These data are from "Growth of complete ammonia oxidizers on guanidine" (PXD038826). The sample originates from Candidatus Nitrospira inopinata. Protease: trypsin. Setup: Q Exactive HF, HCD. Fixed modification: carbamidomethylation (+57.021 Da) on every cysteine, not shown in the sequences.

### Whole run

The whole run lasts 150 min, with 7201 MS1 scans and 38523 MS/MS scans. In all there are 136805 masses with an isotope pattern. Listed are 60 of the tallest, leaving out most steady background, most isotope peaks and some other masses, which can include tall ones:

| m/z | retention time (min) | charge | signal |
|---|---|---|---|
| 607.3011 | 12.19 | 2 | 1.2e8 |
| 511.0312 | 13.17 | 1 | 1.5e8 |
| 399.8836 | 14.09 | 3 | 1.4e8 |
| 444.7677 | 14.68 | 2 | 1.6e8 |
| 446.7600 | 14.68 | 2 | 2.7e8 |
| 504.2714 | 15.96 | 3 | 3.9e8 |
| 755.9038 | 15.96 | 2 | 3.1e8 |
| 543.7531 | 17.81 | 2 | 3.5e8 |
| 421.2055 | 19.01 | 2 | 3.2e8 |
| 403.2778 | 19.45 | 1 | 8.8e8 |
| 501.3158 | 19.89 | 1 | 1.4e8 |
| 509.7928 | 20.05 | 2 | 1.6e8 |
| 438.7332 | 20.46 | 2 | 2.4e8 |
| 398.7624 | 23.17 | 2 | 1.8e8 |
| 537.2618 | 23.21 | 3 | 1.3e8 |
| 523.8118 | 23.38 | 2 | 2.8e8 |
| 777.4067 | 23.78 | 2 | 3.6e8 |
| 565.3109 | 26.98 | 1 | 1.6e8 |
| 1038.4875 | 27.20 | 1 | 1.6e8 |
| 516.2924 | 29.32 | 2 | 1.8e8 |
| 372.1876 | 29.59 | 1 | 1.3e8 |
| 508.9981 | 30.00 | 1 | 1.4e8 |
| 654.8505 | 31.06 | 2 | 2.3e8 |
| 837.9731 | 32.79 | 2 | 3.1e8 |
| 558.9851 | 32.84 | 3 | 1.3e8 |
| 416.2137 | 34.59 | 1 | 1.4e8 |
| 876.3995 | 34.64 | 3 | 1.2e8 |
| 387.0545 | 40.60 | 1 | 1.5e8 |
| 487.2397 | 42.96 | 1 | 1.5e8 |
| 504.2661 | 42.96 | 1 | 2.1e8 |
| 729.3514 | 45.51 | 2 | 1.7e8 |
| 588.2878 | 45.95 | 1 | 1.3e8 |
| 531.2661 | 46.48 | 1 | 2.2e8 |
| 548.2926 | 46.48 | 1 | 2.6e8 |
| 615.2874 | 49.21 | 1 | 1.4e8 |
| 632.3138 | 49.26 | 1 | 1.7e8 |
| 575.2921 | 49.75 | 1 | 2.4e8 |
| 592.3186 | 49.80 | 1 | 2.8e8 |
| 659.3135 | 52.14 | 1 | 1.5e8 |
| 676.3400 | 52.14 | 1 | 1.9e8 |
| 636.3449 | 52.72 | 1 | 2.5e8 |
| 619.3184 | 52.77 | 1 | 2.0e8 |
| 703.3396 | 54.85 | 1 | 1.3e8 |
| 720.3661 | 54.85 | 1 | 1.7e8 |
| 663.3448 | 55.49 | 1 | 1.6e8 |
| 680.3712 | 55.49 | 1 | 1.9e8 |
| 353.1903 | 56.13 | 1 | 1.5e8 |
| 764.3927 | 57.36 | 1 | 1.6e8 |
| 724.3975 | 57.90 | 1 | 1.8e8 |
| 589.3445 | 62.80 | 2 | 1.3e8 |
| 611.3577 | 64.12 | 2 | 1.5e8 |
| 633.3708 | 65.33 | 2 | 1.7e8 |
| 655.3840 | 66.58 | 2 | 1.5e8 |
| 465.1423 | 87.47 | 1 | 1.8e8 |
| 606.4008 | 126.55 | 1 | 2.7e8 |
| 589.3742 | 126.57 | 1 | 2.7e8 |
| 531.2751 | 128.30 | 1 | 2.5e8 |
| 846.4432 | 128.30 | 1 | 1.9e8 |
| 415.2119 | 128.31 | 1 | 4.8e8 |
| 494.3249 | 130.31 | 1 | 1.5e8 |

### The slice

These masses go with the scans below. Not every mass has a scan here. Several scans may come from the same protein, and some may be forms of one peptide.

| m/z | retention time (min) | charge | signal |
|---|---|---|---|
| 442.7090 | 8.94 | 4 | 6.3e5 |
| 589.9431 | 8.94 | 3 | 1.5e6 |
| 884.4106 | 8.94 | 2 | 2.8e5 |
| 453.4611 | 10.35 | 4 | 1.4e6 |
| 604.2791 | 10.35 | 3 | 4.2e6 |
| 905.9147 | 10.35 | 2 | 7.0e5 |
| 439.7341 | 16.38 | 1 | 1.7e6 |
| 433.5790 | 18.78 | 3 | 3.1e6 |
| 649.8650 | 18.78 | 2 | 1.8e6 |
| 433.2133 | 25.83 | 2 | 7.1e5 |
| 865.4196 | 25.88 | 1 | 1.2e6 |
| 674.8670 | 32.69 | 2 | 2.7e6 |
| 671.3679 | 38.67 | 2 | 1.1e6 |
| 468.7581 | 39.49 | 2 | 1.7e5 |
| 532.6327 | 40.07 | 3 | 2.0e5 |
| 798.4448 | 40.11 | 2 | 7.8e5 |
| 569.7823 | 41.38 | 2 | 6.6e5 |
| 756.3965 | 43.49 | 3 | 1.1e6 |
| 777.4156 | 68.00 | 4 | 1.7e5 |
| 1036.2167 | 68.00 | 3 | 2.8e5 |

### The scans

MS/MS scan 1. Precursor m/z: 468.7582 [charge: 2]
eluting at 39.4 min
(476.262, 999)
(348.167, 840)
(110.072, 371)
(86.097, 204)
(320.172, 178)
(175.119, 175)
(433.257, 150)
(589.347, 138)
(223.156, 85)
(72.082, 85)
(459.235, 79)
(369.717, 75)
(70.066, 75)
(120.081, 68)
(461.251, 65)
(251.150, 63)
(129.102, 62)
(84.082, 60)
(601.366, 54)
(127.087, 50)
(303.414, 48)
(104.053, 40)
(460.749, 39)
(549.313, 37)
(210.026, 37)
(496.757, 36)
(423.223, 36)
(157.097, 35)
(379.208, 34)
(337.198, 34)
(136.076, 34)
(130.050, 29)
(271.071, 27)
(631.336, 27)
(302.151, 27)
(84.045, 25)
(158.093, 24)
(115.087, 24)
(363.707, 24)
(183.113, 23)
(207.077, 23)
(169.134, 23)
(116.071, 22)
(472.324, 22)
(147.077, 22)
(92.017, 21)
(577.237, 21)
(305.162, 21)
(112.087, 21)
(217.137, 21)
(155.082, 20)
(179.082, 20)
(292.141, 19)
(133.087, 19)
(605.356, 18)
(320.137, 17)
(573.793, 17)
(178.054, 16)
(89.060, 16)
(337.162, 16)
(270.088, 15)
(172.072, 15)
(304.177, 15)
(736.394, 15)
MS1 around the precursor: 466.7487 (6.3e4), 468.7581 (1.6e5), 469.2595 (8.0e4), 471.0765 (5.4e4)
Proposed sequence: [Gln->pyro-Glu]-QVHIPGFR (prob. 0.99)
From: Trigger factor (tig, A0A0S4KS71, Candidatus Nitrospira)
Marked peaks: {"70.07": "imm P", "72.08": "imm V", "84.05": "a1", "86.10": "imm L/I", "110.07": "imm H", "112.09": "imm R-NH3", "120.08": "imm F", "127.09": "int. PG-CO", "155.08": "int. PG", "158.09": "y1-NH3", "175.12": "y1", "183.11": "a2", "223.16": "int. HI-CO", "251.15": "int. HI", "302.15": "int. PGF", "304.18": "y2-H2O", "305.16": "y2-NH3", "320.17": "a3", "348.17": "b3", "363.71": "y6++", "379.21": "y3", "433.26": "a4", "459.24": "y4-NH3", "461.25": "b4", "476.26": "y4", "589.35": "y5"}

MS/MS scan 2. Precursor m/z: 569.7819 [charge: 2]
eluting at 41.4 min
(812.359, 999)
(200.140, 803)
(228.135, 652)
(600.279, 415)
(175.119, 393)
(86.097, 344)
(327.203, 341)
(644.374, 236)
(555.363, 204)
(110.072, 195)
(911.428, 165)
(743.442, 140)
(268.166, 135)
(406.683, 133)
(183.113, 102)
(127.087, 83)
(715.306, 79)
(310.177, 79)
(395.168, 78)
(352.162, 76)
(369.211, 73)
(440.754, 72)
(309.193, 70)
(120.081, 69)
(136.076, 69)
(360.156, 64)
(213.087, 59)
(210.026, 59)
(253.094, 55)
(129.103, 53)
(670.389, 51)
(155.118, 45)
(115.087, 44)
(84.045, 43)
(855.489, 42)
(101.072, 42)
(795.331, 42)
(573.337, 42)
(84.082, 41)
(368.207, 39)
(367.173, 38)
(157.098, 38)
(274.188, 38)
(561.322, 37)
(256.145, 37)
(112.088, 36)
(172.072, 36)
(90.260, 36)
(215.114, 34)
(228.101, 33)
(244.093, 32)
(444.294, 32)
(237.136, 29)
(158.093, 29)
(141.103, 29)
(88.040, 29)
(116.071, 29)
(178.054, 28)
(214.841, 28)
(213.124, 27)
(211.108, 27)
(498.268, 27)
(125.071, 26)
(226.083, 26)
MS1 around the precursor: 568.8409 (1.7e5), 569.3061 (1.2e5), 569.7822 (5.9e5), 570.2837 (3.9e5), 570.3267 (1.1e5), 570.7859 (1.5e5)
Proposed sequence: NLVPDFYDR (prob. 0.99)
From: Trigger factor (tig, A0A0S4KS71, Candidatus Nitrospira)
Marked peaks: {"86.10": "imm L/I", "88.04": "imm D", "112.09": "imm R-NH3", "120.08": "imm F", "136.08": "imm Y", "158.09": "y1-NH3", "175.12": "y1", "200.14": "a2", "211.11": "b2-NH3", "213.09": "int. PD", "228.14": "b2", "309.19": "b3-H2O", "310.18": "b3-NH3", "327.20": "b3", "360.16": "int. PDF", "406.68": "y6++", "600.28": "y4", "715.31": "y5", "795.33": "y6-NH3", "812.36": "y6", "911.43": "y7"}

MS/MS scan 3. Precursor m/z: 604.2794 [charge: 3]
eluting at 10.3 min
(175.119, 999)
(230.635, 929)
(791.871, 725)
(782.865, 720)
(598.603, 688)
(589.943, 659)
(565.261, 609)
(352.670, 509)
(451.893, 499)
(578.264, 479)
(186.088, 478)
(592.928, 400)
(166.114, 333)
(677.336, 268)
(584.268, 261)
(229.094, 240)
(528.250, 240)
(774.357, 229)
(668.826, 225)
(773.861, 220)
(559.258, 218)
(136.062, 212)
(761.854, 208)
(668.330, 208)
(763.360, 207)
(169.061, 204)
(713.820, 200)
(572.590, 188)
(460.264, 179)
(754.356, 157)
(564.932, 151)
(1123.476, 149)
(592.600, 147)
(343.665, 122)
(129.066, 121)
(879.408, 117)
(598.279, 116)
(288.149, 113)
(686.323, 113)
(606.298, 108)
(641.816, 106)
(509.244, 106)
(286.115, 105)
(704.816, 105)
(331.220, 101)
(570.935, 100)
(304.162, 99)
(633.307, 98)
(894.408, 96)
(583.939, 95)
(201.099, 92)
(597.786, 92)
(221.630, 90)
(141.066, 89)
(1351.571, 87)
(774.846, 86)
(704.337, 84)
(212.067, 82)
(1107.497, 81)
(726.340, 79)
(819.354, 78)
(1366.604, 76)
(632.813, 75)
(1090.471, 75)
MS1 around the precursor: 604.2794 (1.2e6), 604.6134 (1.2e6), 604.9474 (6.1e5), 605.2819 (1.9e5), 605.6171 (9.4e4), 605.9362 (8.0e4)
Proposed sequence: [Carbamyl]-GQGGDAAHRVDEDERR (prob. 0.85) or another sequence or form (prob. 0.15)
From: Trigger factor (tig, A0A0S4KS71, Candidatus Nitrospira)
Marked peaks: {"166.11": "y2++", "175.12": "y1", "186.09": "int. QG", "201.10": "a2", "212.07": "b2-NH3", "221.63": "y3-H2O++", "229.09": "b2", "230.64": "y3++", "286.12": "b3", "288.15": "y4++", "331.22": "y2", "343.67": "y5-H2O++", "352.67": "y5++", "460.26": "y3", "509.24": "y13+++", "528.25": "y14+++", "570.94": "y15+++", "597.79": "y9-NH3++", "598.28": "p-H2O+++", "598.60": "p-NH3+++", "606.30": "y9++", "632.81": "y10-H2O++", "633.31": "y10-NH3++", "641.82": "y10++", "668.33": "y11-H2O++", "668.83": "y11-NH3++", "677.34": "y11++", "686.32": "y5-H2O", "704.34": "y5", "726.34": "y12-NH3++", "754.36": "y13-H2O++", "763.36": "y13++", "782.87": "y14-H2O++", "791.87": "y14++", "819.35": "y6", "1090.47": "b11-NH3", "1107.50": "b11", "1351.57": "b13"}

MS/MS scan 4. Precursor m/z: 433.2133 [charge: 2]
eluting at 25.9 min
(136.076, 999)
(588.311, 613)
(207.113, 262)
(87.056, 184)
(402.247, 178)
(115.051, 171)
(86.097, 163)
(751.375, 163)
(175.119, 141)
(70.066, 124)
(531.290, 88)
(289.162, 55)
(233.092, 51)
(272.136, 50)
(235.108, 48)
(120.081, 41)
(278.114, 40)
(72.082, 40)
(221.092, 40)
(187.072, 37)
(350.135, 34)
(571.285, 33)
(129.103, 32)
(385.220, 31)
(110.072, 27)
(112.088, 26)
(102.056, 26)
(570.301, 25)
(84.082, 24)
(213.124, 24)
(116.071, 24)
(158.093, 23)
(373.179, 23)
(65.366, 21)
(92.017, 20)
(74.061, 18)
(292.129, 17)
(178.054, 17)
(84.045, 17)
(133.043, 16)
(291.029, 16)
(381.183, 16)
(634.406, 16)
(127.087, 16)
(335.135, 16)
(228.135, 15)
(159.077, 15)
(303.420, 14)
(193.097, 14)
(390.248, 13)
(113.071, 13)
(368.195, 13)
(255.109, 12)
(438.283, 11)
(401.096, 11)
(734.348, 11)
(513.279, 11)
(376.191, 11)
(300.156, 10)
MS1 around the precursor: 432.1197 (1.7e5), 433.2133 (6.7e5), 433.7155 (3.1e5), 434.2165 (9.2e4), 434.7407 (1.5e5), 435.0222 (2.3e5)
Proposed sequence: [Carbamyl]-AYGELNR (prob. 0.85) or another sequence or form (prob. 0.15)
From: Trigger factor (tig, A0A0S4KS71, Candidatus Nitrospira)
Marked peaks: {"84.05": "imm E-H2O", "86.10": "imm L/I", "87.06": "a1", "102.06": "imm E", "112.09": "imm R-NH3", "115.05": "b1", "136.08": "imm Y", "158.09": "y1-NH3", "159.08": "int. GE-CO", "175.12": "y1", "187.07": "int. GE", "193.10": "int. YG-CO", "221.09": "int. YG", "228.14": "int. LN", "272.14": "y2-NH3", "278.11": "b2", "289.16": "y2", "300.16": "int. GEL", "335.14": "b3", "350.14": "int. YGE", "376.19": "y6++", "385.22": "y3-NH3", "402.25": "y3", "513.28": "y4-H2O", "531.29": "y4", "570.30": "y5-H2O", "571.29": "y5-NH3", "588.31": "y5", "734.35": "y6-NH3", "751.38": "y6"}

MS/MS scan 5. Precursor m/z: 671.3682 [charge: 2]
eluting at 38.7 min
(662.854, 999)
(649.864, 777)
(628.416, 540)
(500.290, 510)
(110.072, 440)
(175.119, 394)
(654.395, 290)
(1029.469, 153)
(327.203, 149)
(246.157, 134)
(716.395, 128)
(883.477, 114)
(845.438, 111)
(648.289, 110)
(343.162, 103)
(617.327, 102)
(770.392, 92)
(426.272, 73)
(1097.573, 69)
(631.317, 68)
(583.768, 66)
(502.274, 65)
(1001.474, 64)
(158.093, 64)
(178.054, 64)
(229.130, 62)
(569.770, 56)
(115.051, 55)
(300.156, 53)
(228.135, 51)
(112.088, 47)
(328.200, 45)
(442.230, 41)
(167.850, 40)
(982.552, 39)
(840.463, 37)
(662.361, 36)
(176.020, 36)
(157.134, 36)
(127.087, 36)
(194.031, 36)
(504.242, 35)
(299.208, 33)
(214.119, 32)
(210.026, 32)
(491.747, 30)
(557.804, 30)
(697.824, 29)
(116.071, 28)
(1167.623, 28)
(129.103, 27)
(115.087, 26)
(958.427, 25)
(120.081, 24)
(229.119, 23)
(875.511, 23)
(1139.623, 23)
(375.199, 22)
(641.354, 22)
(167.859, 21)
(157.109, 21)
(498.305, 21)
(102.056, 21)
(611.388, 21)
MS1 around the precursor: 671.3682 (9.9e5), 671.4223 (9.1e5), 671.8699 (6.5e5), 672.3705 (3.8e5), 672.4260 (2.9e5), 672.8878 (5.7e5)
Proposed sequence: [Carbamyl]-ALDVLREQQAR (prob. 0.85) or another sequence or form (prob. 0.15)
From: Trigger factor (tig, A0A0S4KS71, Candidatus Nitrospira)
Marked peaks: {"102.06": "imm E", "112.09": "imm R-NH3", "115.05": "b1", "157.11": "y1-H2O", "158.09": "y1-NH3", "175.12": "y1", "228.14": "b2", "229.12": "int. LD", "229.13": "y2-NH3", "246.16": "y2", "343.16": "b3", "442.23": "b4", "498.31": "int. VLRE", "500.29": "y8++", "502.27": "y4", "557.80": "y9++", "631.32": "y5", "662.36": "p-H2O++", "662.85": "p-NH3++", "770.39": "y6-NH3", "840.46": "b7", "883.48": "y7-NH3", "982.55": "y8-NH3", "1097.57": "y9-NH3", "1139.62": "a10", "1167.62": "b10"}

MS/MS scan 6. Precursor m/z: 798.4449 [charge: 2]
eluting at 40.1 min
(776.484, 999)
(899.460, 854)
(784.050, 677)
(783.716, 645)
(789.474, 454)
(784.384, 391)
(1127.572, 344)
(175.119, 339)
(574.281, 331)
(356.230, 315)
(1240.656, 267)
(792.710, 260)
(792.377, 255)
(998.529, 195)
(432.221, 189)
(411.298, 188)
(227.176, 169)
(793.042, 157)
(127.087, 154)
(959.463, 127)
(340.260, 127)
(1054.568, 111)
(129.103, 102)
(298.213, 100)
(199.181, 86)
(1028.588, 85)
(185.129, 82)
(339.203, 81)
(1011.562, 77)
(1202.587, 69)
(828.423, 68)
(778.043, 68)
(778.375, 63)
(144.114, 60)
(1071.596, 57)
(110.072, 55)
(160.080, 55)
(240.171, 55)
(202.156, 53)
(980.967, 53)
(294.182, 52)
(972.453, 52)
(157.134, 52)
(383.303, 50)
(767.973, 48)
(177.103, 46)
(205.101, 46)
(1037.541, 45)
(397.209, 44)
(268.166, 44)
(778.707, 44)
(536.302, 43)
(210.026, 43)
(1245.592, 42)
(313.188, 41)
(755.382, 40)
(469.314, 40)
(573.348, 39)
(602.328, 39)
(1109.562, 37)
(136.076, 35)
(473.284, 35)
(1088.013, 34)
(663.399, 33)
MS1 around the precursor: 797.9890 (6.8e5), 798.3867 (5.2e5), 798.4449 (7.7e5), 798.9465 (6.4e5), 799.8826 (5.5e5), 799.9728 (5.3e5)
Proposed sequence: ALK[Carbamyl]IEVPAEEVAQR (prob. 0.90)
From: Trigger factor (tig, A0A0S4KS71, Candidatus Nitrospira)
Marked peaks: {"157.13": "a2", "175.12": "y1", "185.13": "b2", "268.17": "int. VPA", "339.20": "b3-NH3", "356.23": "b3", "397.21": "int. EVPA", "469.31": "b4", "473.28": "y4", "602.33": "y5", "899.46": "y8", "998.53": "y9", "1109.56": "y10-H2O", "1127.57": "y10", "1240.66": "y11"}

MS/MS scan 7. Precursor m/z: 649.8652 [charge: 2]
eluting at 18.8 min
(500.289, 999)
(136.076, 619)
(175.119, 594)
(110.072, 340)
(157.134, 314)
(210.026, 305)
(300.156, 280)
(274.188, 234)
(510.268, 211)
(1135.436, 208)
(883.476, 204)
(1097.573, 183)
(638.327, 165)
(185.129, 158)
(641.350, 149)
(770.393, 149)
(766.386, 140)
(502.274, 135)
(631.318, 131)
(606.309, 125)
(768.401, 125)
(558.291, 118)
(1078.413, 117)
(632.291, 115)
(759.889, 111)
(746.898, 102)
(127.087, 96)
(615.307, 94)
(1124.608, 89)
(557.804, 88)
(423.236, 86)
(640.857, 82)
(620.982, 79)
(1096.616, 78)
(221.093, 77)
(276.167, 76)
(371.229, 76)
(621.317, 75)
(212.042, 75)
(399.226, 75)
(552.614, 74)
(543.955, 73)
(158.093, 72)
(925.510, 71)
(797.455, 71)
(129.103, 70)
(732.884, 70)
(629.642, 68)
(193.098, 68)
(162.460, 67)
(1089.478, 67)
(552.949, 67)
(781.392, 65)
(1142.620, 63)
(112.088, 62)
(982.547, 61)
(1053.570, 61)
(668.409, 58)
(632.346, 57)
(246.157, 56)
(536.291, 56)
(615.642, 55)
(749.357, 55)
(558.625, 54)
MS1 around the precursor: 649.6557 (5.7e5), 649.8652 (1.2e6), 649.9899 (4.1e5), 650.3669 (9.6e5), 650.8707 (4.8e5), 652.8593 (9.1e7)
Against scan 5, the neutral mass is about 43.01 Da lighter. Recurring here: scan 5's y1, y2, y4, y5, y8++ and y9++. Moved by the same mass: that scan's b2 to 185.13, b3 to 300.16, b4 to 399.23, b7 to 797.46, b10 to 1124.61.
Proposed sequence: ALDVLREQQAR (prob. 0.99)
From: Trigger factor (tig, A0A0S4KS71, Candidatus Nitrospira)
Marked peaks: {"112.09": "imm R-NH3", "157.13": "a2", "158.09": "y1-NH3", "175.12": "y1", "185.13": "b2", "246.16": "y2", "300.16": "b3", "371.23": "a4", "399.23": "b4", "500.29": "y8++", "502.27": "y4", "557.80": "y9++", "631.32": "y5", "640.86": "p-H2O++", "641.35": "p-NH3++", "668.41": "b6", "770.39": "y6-NH3", "797.46": "b7", "883.48": "y7-NH3", "925.51": "b8", "982.55": "y8-NH3", "1053.57": "b9", "1096.62": "a10", "1097.57": "y9-NH3", "1124.61": "b10"}

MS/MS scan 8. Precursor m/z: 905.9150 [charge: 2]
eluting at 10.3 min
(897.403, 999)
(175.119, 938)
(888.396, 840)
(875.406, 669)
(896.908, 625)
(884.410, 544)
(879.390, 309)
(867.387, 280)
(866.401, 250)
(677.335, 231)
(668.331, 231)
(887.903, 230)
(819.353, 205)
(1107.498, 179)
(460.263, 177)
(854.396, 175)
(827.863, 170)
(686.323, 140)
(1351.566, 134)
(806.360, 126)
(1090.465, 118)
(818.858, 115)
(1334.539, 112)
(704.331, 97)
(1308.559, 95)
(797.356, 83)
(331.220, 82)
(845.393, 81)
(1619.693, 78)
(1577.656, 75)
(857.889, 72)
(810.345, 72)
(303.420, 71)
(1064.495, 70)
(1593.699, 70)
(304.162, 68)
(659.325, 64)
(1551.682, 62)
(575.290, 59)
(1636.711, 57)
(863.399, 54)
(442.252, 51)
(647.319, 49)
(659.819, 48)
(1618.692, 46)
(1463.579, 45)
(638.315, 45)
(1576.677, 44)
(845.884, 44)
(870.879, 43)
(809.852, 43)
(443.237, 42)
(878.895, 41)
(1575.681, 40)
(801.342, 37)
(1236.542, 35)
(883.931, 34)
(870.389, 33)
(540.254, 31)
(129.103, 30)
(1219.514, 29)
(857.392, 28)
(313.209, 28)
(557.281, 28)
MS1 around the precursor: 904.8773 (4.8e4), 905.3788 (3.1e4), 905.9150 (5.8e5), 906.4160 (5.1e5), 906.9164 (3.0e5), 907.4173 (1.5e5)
Proposed sequence: [Carbamyl]-GQGGDAAHRVDEDERR (prob. 0.35) or another sequence or form (prob. 0.65)
From: Trigger factor (tig, A0A0S4KS71, Candidatus Nitrospira), if the peptide is right
Marked peaks: {"175.12": "y1", "313.21": "y2-H2O", "331.22": "y2", "442.25": "y3-H2O", "443.24": "y3-NH3", "460.26": "y3", "557.28": "y4-H2O", "575.29": "y4", "668.33": "y11-H2O++", "677.34": "y11++", "686.32": "y5-H2O", "704.33": "y5", "809.85": "b15-H2O++", "810.35": "b15-NH3++", "818.86": "b15++", "819.35": "y6", "896.91": "p-H2O++", "897.40": "p-NH3++", "1090.47": "b11-NH3", "1107.50": "b11", "1219.51": "b12-NH3", "1236.54": "b12", "1334.54": "b13-NH3", "1351.57": "b13", "1463.58": "b14-NH3", "1618.69": "b15-H2O", "1619.69": "b15-NH3", "1636.71": "b15"}

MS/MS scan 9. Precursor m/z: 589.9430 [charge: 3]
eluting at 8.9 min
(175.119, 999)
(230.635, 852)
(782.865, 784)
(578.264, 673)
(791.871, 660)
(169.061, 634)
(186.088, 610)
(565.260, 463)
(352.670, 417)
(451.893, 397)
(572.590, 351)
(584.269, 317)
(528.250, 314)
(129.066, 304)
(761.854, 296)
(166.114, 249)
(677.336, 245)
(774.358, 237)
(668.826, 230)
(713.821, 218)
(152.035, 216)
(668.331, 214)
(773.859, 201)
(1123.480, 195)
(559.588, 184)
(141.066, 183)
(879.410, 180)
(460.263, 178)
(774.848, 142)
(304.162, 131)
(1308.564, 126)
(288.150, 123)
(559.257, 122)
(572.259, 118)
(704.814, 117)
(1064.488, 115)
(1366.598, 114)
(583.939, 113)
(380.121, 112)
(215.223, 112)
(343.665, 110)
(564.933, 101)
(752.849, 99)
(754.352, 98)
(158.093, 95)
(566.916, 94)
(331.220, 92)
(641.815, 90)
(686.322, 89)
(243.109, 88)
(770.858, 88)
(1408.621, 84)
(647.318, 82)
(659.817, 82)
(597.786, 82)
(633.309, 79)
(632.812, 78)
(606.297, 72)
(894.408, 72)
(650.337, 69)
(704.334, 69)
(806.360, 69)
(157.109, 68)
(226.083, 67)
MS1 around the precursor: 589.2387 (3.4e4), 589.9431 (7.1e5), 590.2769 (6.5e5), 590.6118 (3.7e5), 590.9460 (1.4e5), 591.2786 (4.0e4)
Compared with scan 3, the neutral mass is about 43.01 Da lighter. Shared peaks include scan 3's y4++, y5, y5++, y9++, y10++, y11++, y14++ and y14+++. Shifted by that mass: scan 3's b2 to 186.09, b3 to 243.11, b11 to 1064.49, b13 to 1308.56.
Proposed sequence: GQGGDAAHRVDEDERR (prob. 0.99)
From: Trigger factor (tig, A0A0S4KS71, Candidatus Nitrospira)
Marked peaks: {"157.11": "y1-H2O", "158.09": "a2", "166.11": "y2++", "169.06": "b2-NH3", "175.12": "y1", "186.09": "b2", "226.08": "b3-NH3", "230.64": "y3++", "243.11": "b3", "288.15": "y4++", "331.22": "y2", "343.67": "y5-H2O++", "352.67": "y5++", "460.26": "y3", "528.25": "y14+++", "583.94": "p-H2O+++", "584.27": "p-NH3+++", "597.79": "y9-NH3++", "606.30": "y9++", "632.81": "y10-H2O++", "633.31": "y10-NH3++", "641.82": "y10++", "668.33": "y11-H2O++", "668.83": "y11-NH3++", "677.34": "y11++", "686.32": "y5-H2O", "704.33": "y5", "754.35": "y13-H2O++", "782.87": "y14-H2O++", "791.87": "y14++", "1064.49": "b11", "1308.56": "b13"}

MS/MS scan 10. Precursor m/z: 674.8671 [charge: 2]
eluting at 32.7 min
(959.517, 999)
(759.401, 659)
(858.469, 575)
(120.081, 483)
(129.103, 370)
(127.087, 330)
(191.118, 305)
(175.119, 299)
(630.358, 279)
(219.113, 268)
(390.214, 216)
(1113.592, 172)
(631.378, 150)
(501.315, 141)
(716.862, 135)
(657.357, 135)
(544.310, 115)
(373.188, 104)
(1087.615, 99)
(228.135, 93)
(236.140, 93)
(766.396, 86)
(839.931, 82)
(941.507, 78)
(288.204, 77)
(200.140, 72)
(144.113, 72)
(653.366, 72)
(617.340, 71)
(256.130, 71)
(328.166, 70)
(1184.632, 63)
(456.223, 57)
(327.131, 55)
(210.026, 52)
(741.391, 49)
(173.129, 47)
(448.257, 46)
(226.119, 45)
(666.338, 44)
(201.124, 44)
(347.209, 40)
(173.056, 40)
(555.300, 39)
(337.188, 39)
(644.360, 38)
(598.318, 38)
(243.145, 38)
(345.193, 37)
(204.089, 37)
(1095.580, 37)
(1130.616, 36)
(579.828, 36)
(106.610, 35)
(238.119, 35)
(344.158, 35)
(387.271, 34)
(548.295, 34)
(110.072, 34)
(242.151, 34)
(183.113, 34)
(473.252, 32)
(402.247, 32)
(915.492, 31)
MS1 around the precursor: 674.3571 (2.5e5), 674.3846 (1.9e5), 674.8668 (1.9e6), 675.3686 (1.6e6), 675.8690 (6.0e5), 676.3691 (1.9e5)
Proposed sequence: FAK[Carbamyl]TVEENVLR (prob. 0.85) or another sequence or form (prob. 0.15)
From: Trigger factor (tig, A0A0S4KS71, Candidatus Nitrospira)
Marked peaks: {"120.08": "imm F", "173.13": "int. TV-CO", "175.12": "y1", "183.11": "int. TV-H2O", "191.12": "a2", "201.12": "int. TV", "219.11": "b2", "243.15": "int. AK[Carbamyl]", "288.20": "y2", "373.19": "b3-NH3", "387.27": "y3", "390.21": "b3", "473.25": "b4-H2O", "501.32": "y4", "630.36": "y5", "741.39": "y6-H2O", "759.40": "y6", "858.47": "y7", "941.51": "y8-H2O", "959.52": "y8", "1113.59": "y9-NH3", "1130.62": "y9", "1184.63": "y10-NH3"}

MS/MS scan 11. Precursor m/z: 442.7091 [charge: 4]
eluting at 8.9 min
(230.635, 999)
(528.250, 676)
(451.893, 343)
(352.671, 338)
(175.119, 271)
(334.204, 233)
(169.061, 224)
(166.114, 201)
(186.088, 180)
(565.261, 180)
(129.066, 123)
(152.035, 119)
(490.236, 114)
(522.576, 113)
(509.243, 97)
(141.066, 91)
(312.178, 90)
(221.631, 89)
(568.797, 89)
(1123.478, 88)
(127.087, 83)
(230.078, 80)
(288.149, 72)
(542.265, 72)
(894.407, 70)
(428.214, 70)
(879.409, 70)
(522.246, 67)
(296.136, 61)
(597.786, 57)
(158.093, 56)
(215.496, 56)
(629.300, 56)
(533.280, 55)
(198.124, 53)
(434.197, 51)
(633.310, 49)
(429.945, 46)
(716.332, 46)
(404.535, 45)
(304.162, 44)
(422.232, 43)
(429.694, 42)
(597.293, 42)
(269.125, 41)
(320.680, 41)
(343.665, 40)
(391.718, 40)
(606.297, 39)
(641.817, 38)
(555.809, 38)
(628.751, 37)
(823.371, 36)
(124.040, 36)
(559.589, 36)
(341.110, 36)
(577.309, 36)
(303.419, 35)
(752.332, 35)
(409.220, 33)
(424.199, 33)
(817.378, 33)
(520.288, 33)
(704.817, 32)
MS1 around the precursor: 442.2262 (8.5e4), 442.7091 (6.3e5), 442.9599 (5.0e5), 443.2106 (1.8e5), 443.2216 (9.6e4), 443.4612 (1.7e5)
Same neutral mass as scan 9, in a different charge state and at about the same time. The peaks in common include that scan's y1, y2++, y3++, y4++, y5++, y9++, y10++ and y14+++.
Proposed sequence: GQGGDAAHRVDEDERR (prob. 0.99)
From: Trigger factor (tig, A0A0S4KS71, Candidatus Nitrospira)
Marked peaks: {"158.09": "a2", "166.11": "y2++", "169.06": "b2-NH3", "175.12": "y1", "186.09": "b2", "221.63": "y3-H2O++", "230.08": "int. GGD", "230.64": "y3++", "288.15": "y4++", "343.67": "y5-H2O++", "352.67": "y5++", "404.54": "y9+++", "428.21": "y10+++", "451.89": "y11+++", "490.24": "y12+++", "509.24": "y13+++", "528.25": "y14+++", "597.29": "y9-H2O++", "597.79": "y9-NH3++", "606.30": "y9++", "633.31": "y10-NH3++", "641.82": "y10++"}

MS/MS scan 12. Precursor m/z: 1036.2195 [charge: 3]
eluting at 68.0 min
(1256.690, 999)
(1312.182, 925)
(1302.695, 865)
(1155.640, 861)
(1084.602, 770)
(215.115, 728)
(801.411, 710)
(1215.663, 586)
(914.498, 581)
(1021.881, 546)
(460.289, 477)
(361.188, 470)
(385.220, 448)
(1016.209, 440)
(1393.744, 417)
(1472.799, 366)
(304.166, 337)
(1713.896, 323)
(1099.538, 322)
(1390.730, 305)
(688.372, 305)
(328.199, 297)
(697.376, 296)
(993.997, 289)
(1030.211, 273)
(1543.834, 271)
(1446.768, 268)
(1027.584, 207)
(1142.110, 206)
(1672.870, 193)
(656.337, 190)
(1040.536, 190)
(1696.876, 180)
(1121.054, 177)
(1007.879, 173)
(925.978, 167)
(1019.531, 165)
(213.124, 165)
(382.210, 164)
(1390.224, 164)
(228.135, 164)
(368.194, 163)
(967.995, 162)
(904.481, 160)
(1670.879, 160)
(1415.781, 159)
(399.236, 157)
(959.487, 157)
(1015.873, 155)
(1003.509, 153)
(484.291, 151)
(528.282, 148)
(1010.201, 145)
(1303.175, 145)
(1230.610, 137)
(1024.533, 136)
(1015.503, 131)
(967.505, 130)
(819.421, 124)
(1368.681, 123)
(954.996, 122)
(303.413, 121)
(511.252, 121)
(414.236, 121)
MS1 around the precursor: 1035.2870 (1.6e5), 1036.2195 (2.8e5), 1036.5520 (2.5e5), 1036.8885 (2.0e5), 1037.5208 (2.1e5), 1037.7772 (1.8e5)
Proposed sequence: NLVPDFYDRAIKEAGISPVTVEISSLDR with an M+2 precursor (prob. 0.90)
From: Trigger factor (tig, A0A0S4KS71, Candidatus Nitrospira)
Marked peaks: {"228.14": "b2", "385.22": "y3-H2O", "801.41": "y7-H2O", "819.42": "y7", "1019.53": "y9", "1215.66": "y11", "1302.70": "y12", "1415.78": "y13", "1472.80": "y14", "1543.83": "y15", "1672.87": "y16"}

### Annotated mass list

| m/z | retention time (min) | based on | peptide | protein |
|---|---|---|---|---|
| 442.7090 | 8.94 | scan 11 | GQGGDAAHRVDEDERR | tig |
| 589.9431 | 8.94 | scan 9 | GQGGDAAHRVDEDERR | tig |
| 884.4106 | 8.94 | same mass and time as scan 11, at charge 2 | GQGGDAAHRVDEDERR | tig |
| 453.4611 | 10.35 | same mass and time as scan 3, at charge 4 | [Carbamyl]-GQGGDAAHRVDEDERR | tig |
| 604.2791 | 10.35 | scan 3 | [Carbamyl]-GQGGDAAHRVDEDERR | tig |
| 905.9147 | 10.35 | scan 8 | [Carbamyl]-GQGGDAAHRVDEDERR (only a guess) | tig, if the peptide is right |
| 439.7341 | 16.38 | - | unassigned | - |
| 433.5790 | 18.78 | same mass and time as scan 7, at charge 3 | ALDVLREQQAR | tig |
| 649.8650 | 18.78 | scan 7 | ALDVLREQQAR | tig |
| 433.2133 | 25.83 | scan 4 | [Carbamyl]-AYGELNR | tig |
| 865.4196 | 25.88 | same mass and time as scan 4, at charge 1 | [Carbamyl]-AYGELNR | tig |
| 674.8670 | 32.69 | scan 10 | FAK[Carbamyl]TVEENVLR | tig |
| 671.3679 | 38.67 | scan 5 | [Carbamyl]-ALDVLREQQAR | tig |
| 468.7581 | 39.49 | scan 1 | [Gln->pyro-Glu]-QVHIPGFR | tig |
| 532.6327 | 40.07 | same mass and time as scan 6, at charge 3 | ALK[Carbamyl]IEVPAEEVAQR | tig |
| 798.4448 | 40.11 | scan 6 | ALK[Carbamyl]IEVPAEEVAQR | tig |
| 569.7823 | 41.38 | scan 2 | NLVPDFYDR | tig |
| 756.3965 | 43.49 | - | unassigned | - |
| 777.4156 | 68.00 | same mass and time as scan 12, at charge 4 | NLVPDFYDRAIKEAGISPVTVEISSLDR with an M+2 precursor | tig |
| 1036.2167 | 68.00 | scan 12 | NLVPDFYDRAIKEAGISPVTVEISSLDR with an M+2 precursor | tig |

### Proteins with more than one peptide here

- Scans 1, 2, 3, 4, 5, 6, 7, 9, 10, 11 and 12: 8 peptides of Trigger factor (tig, A0A0S4KS71, Candidatus Nitrospira). These scans cover residues 14-27, 31-45, 58-96, 145-155 and 333-348 of its 438 residues. Scan 8 may belong here too.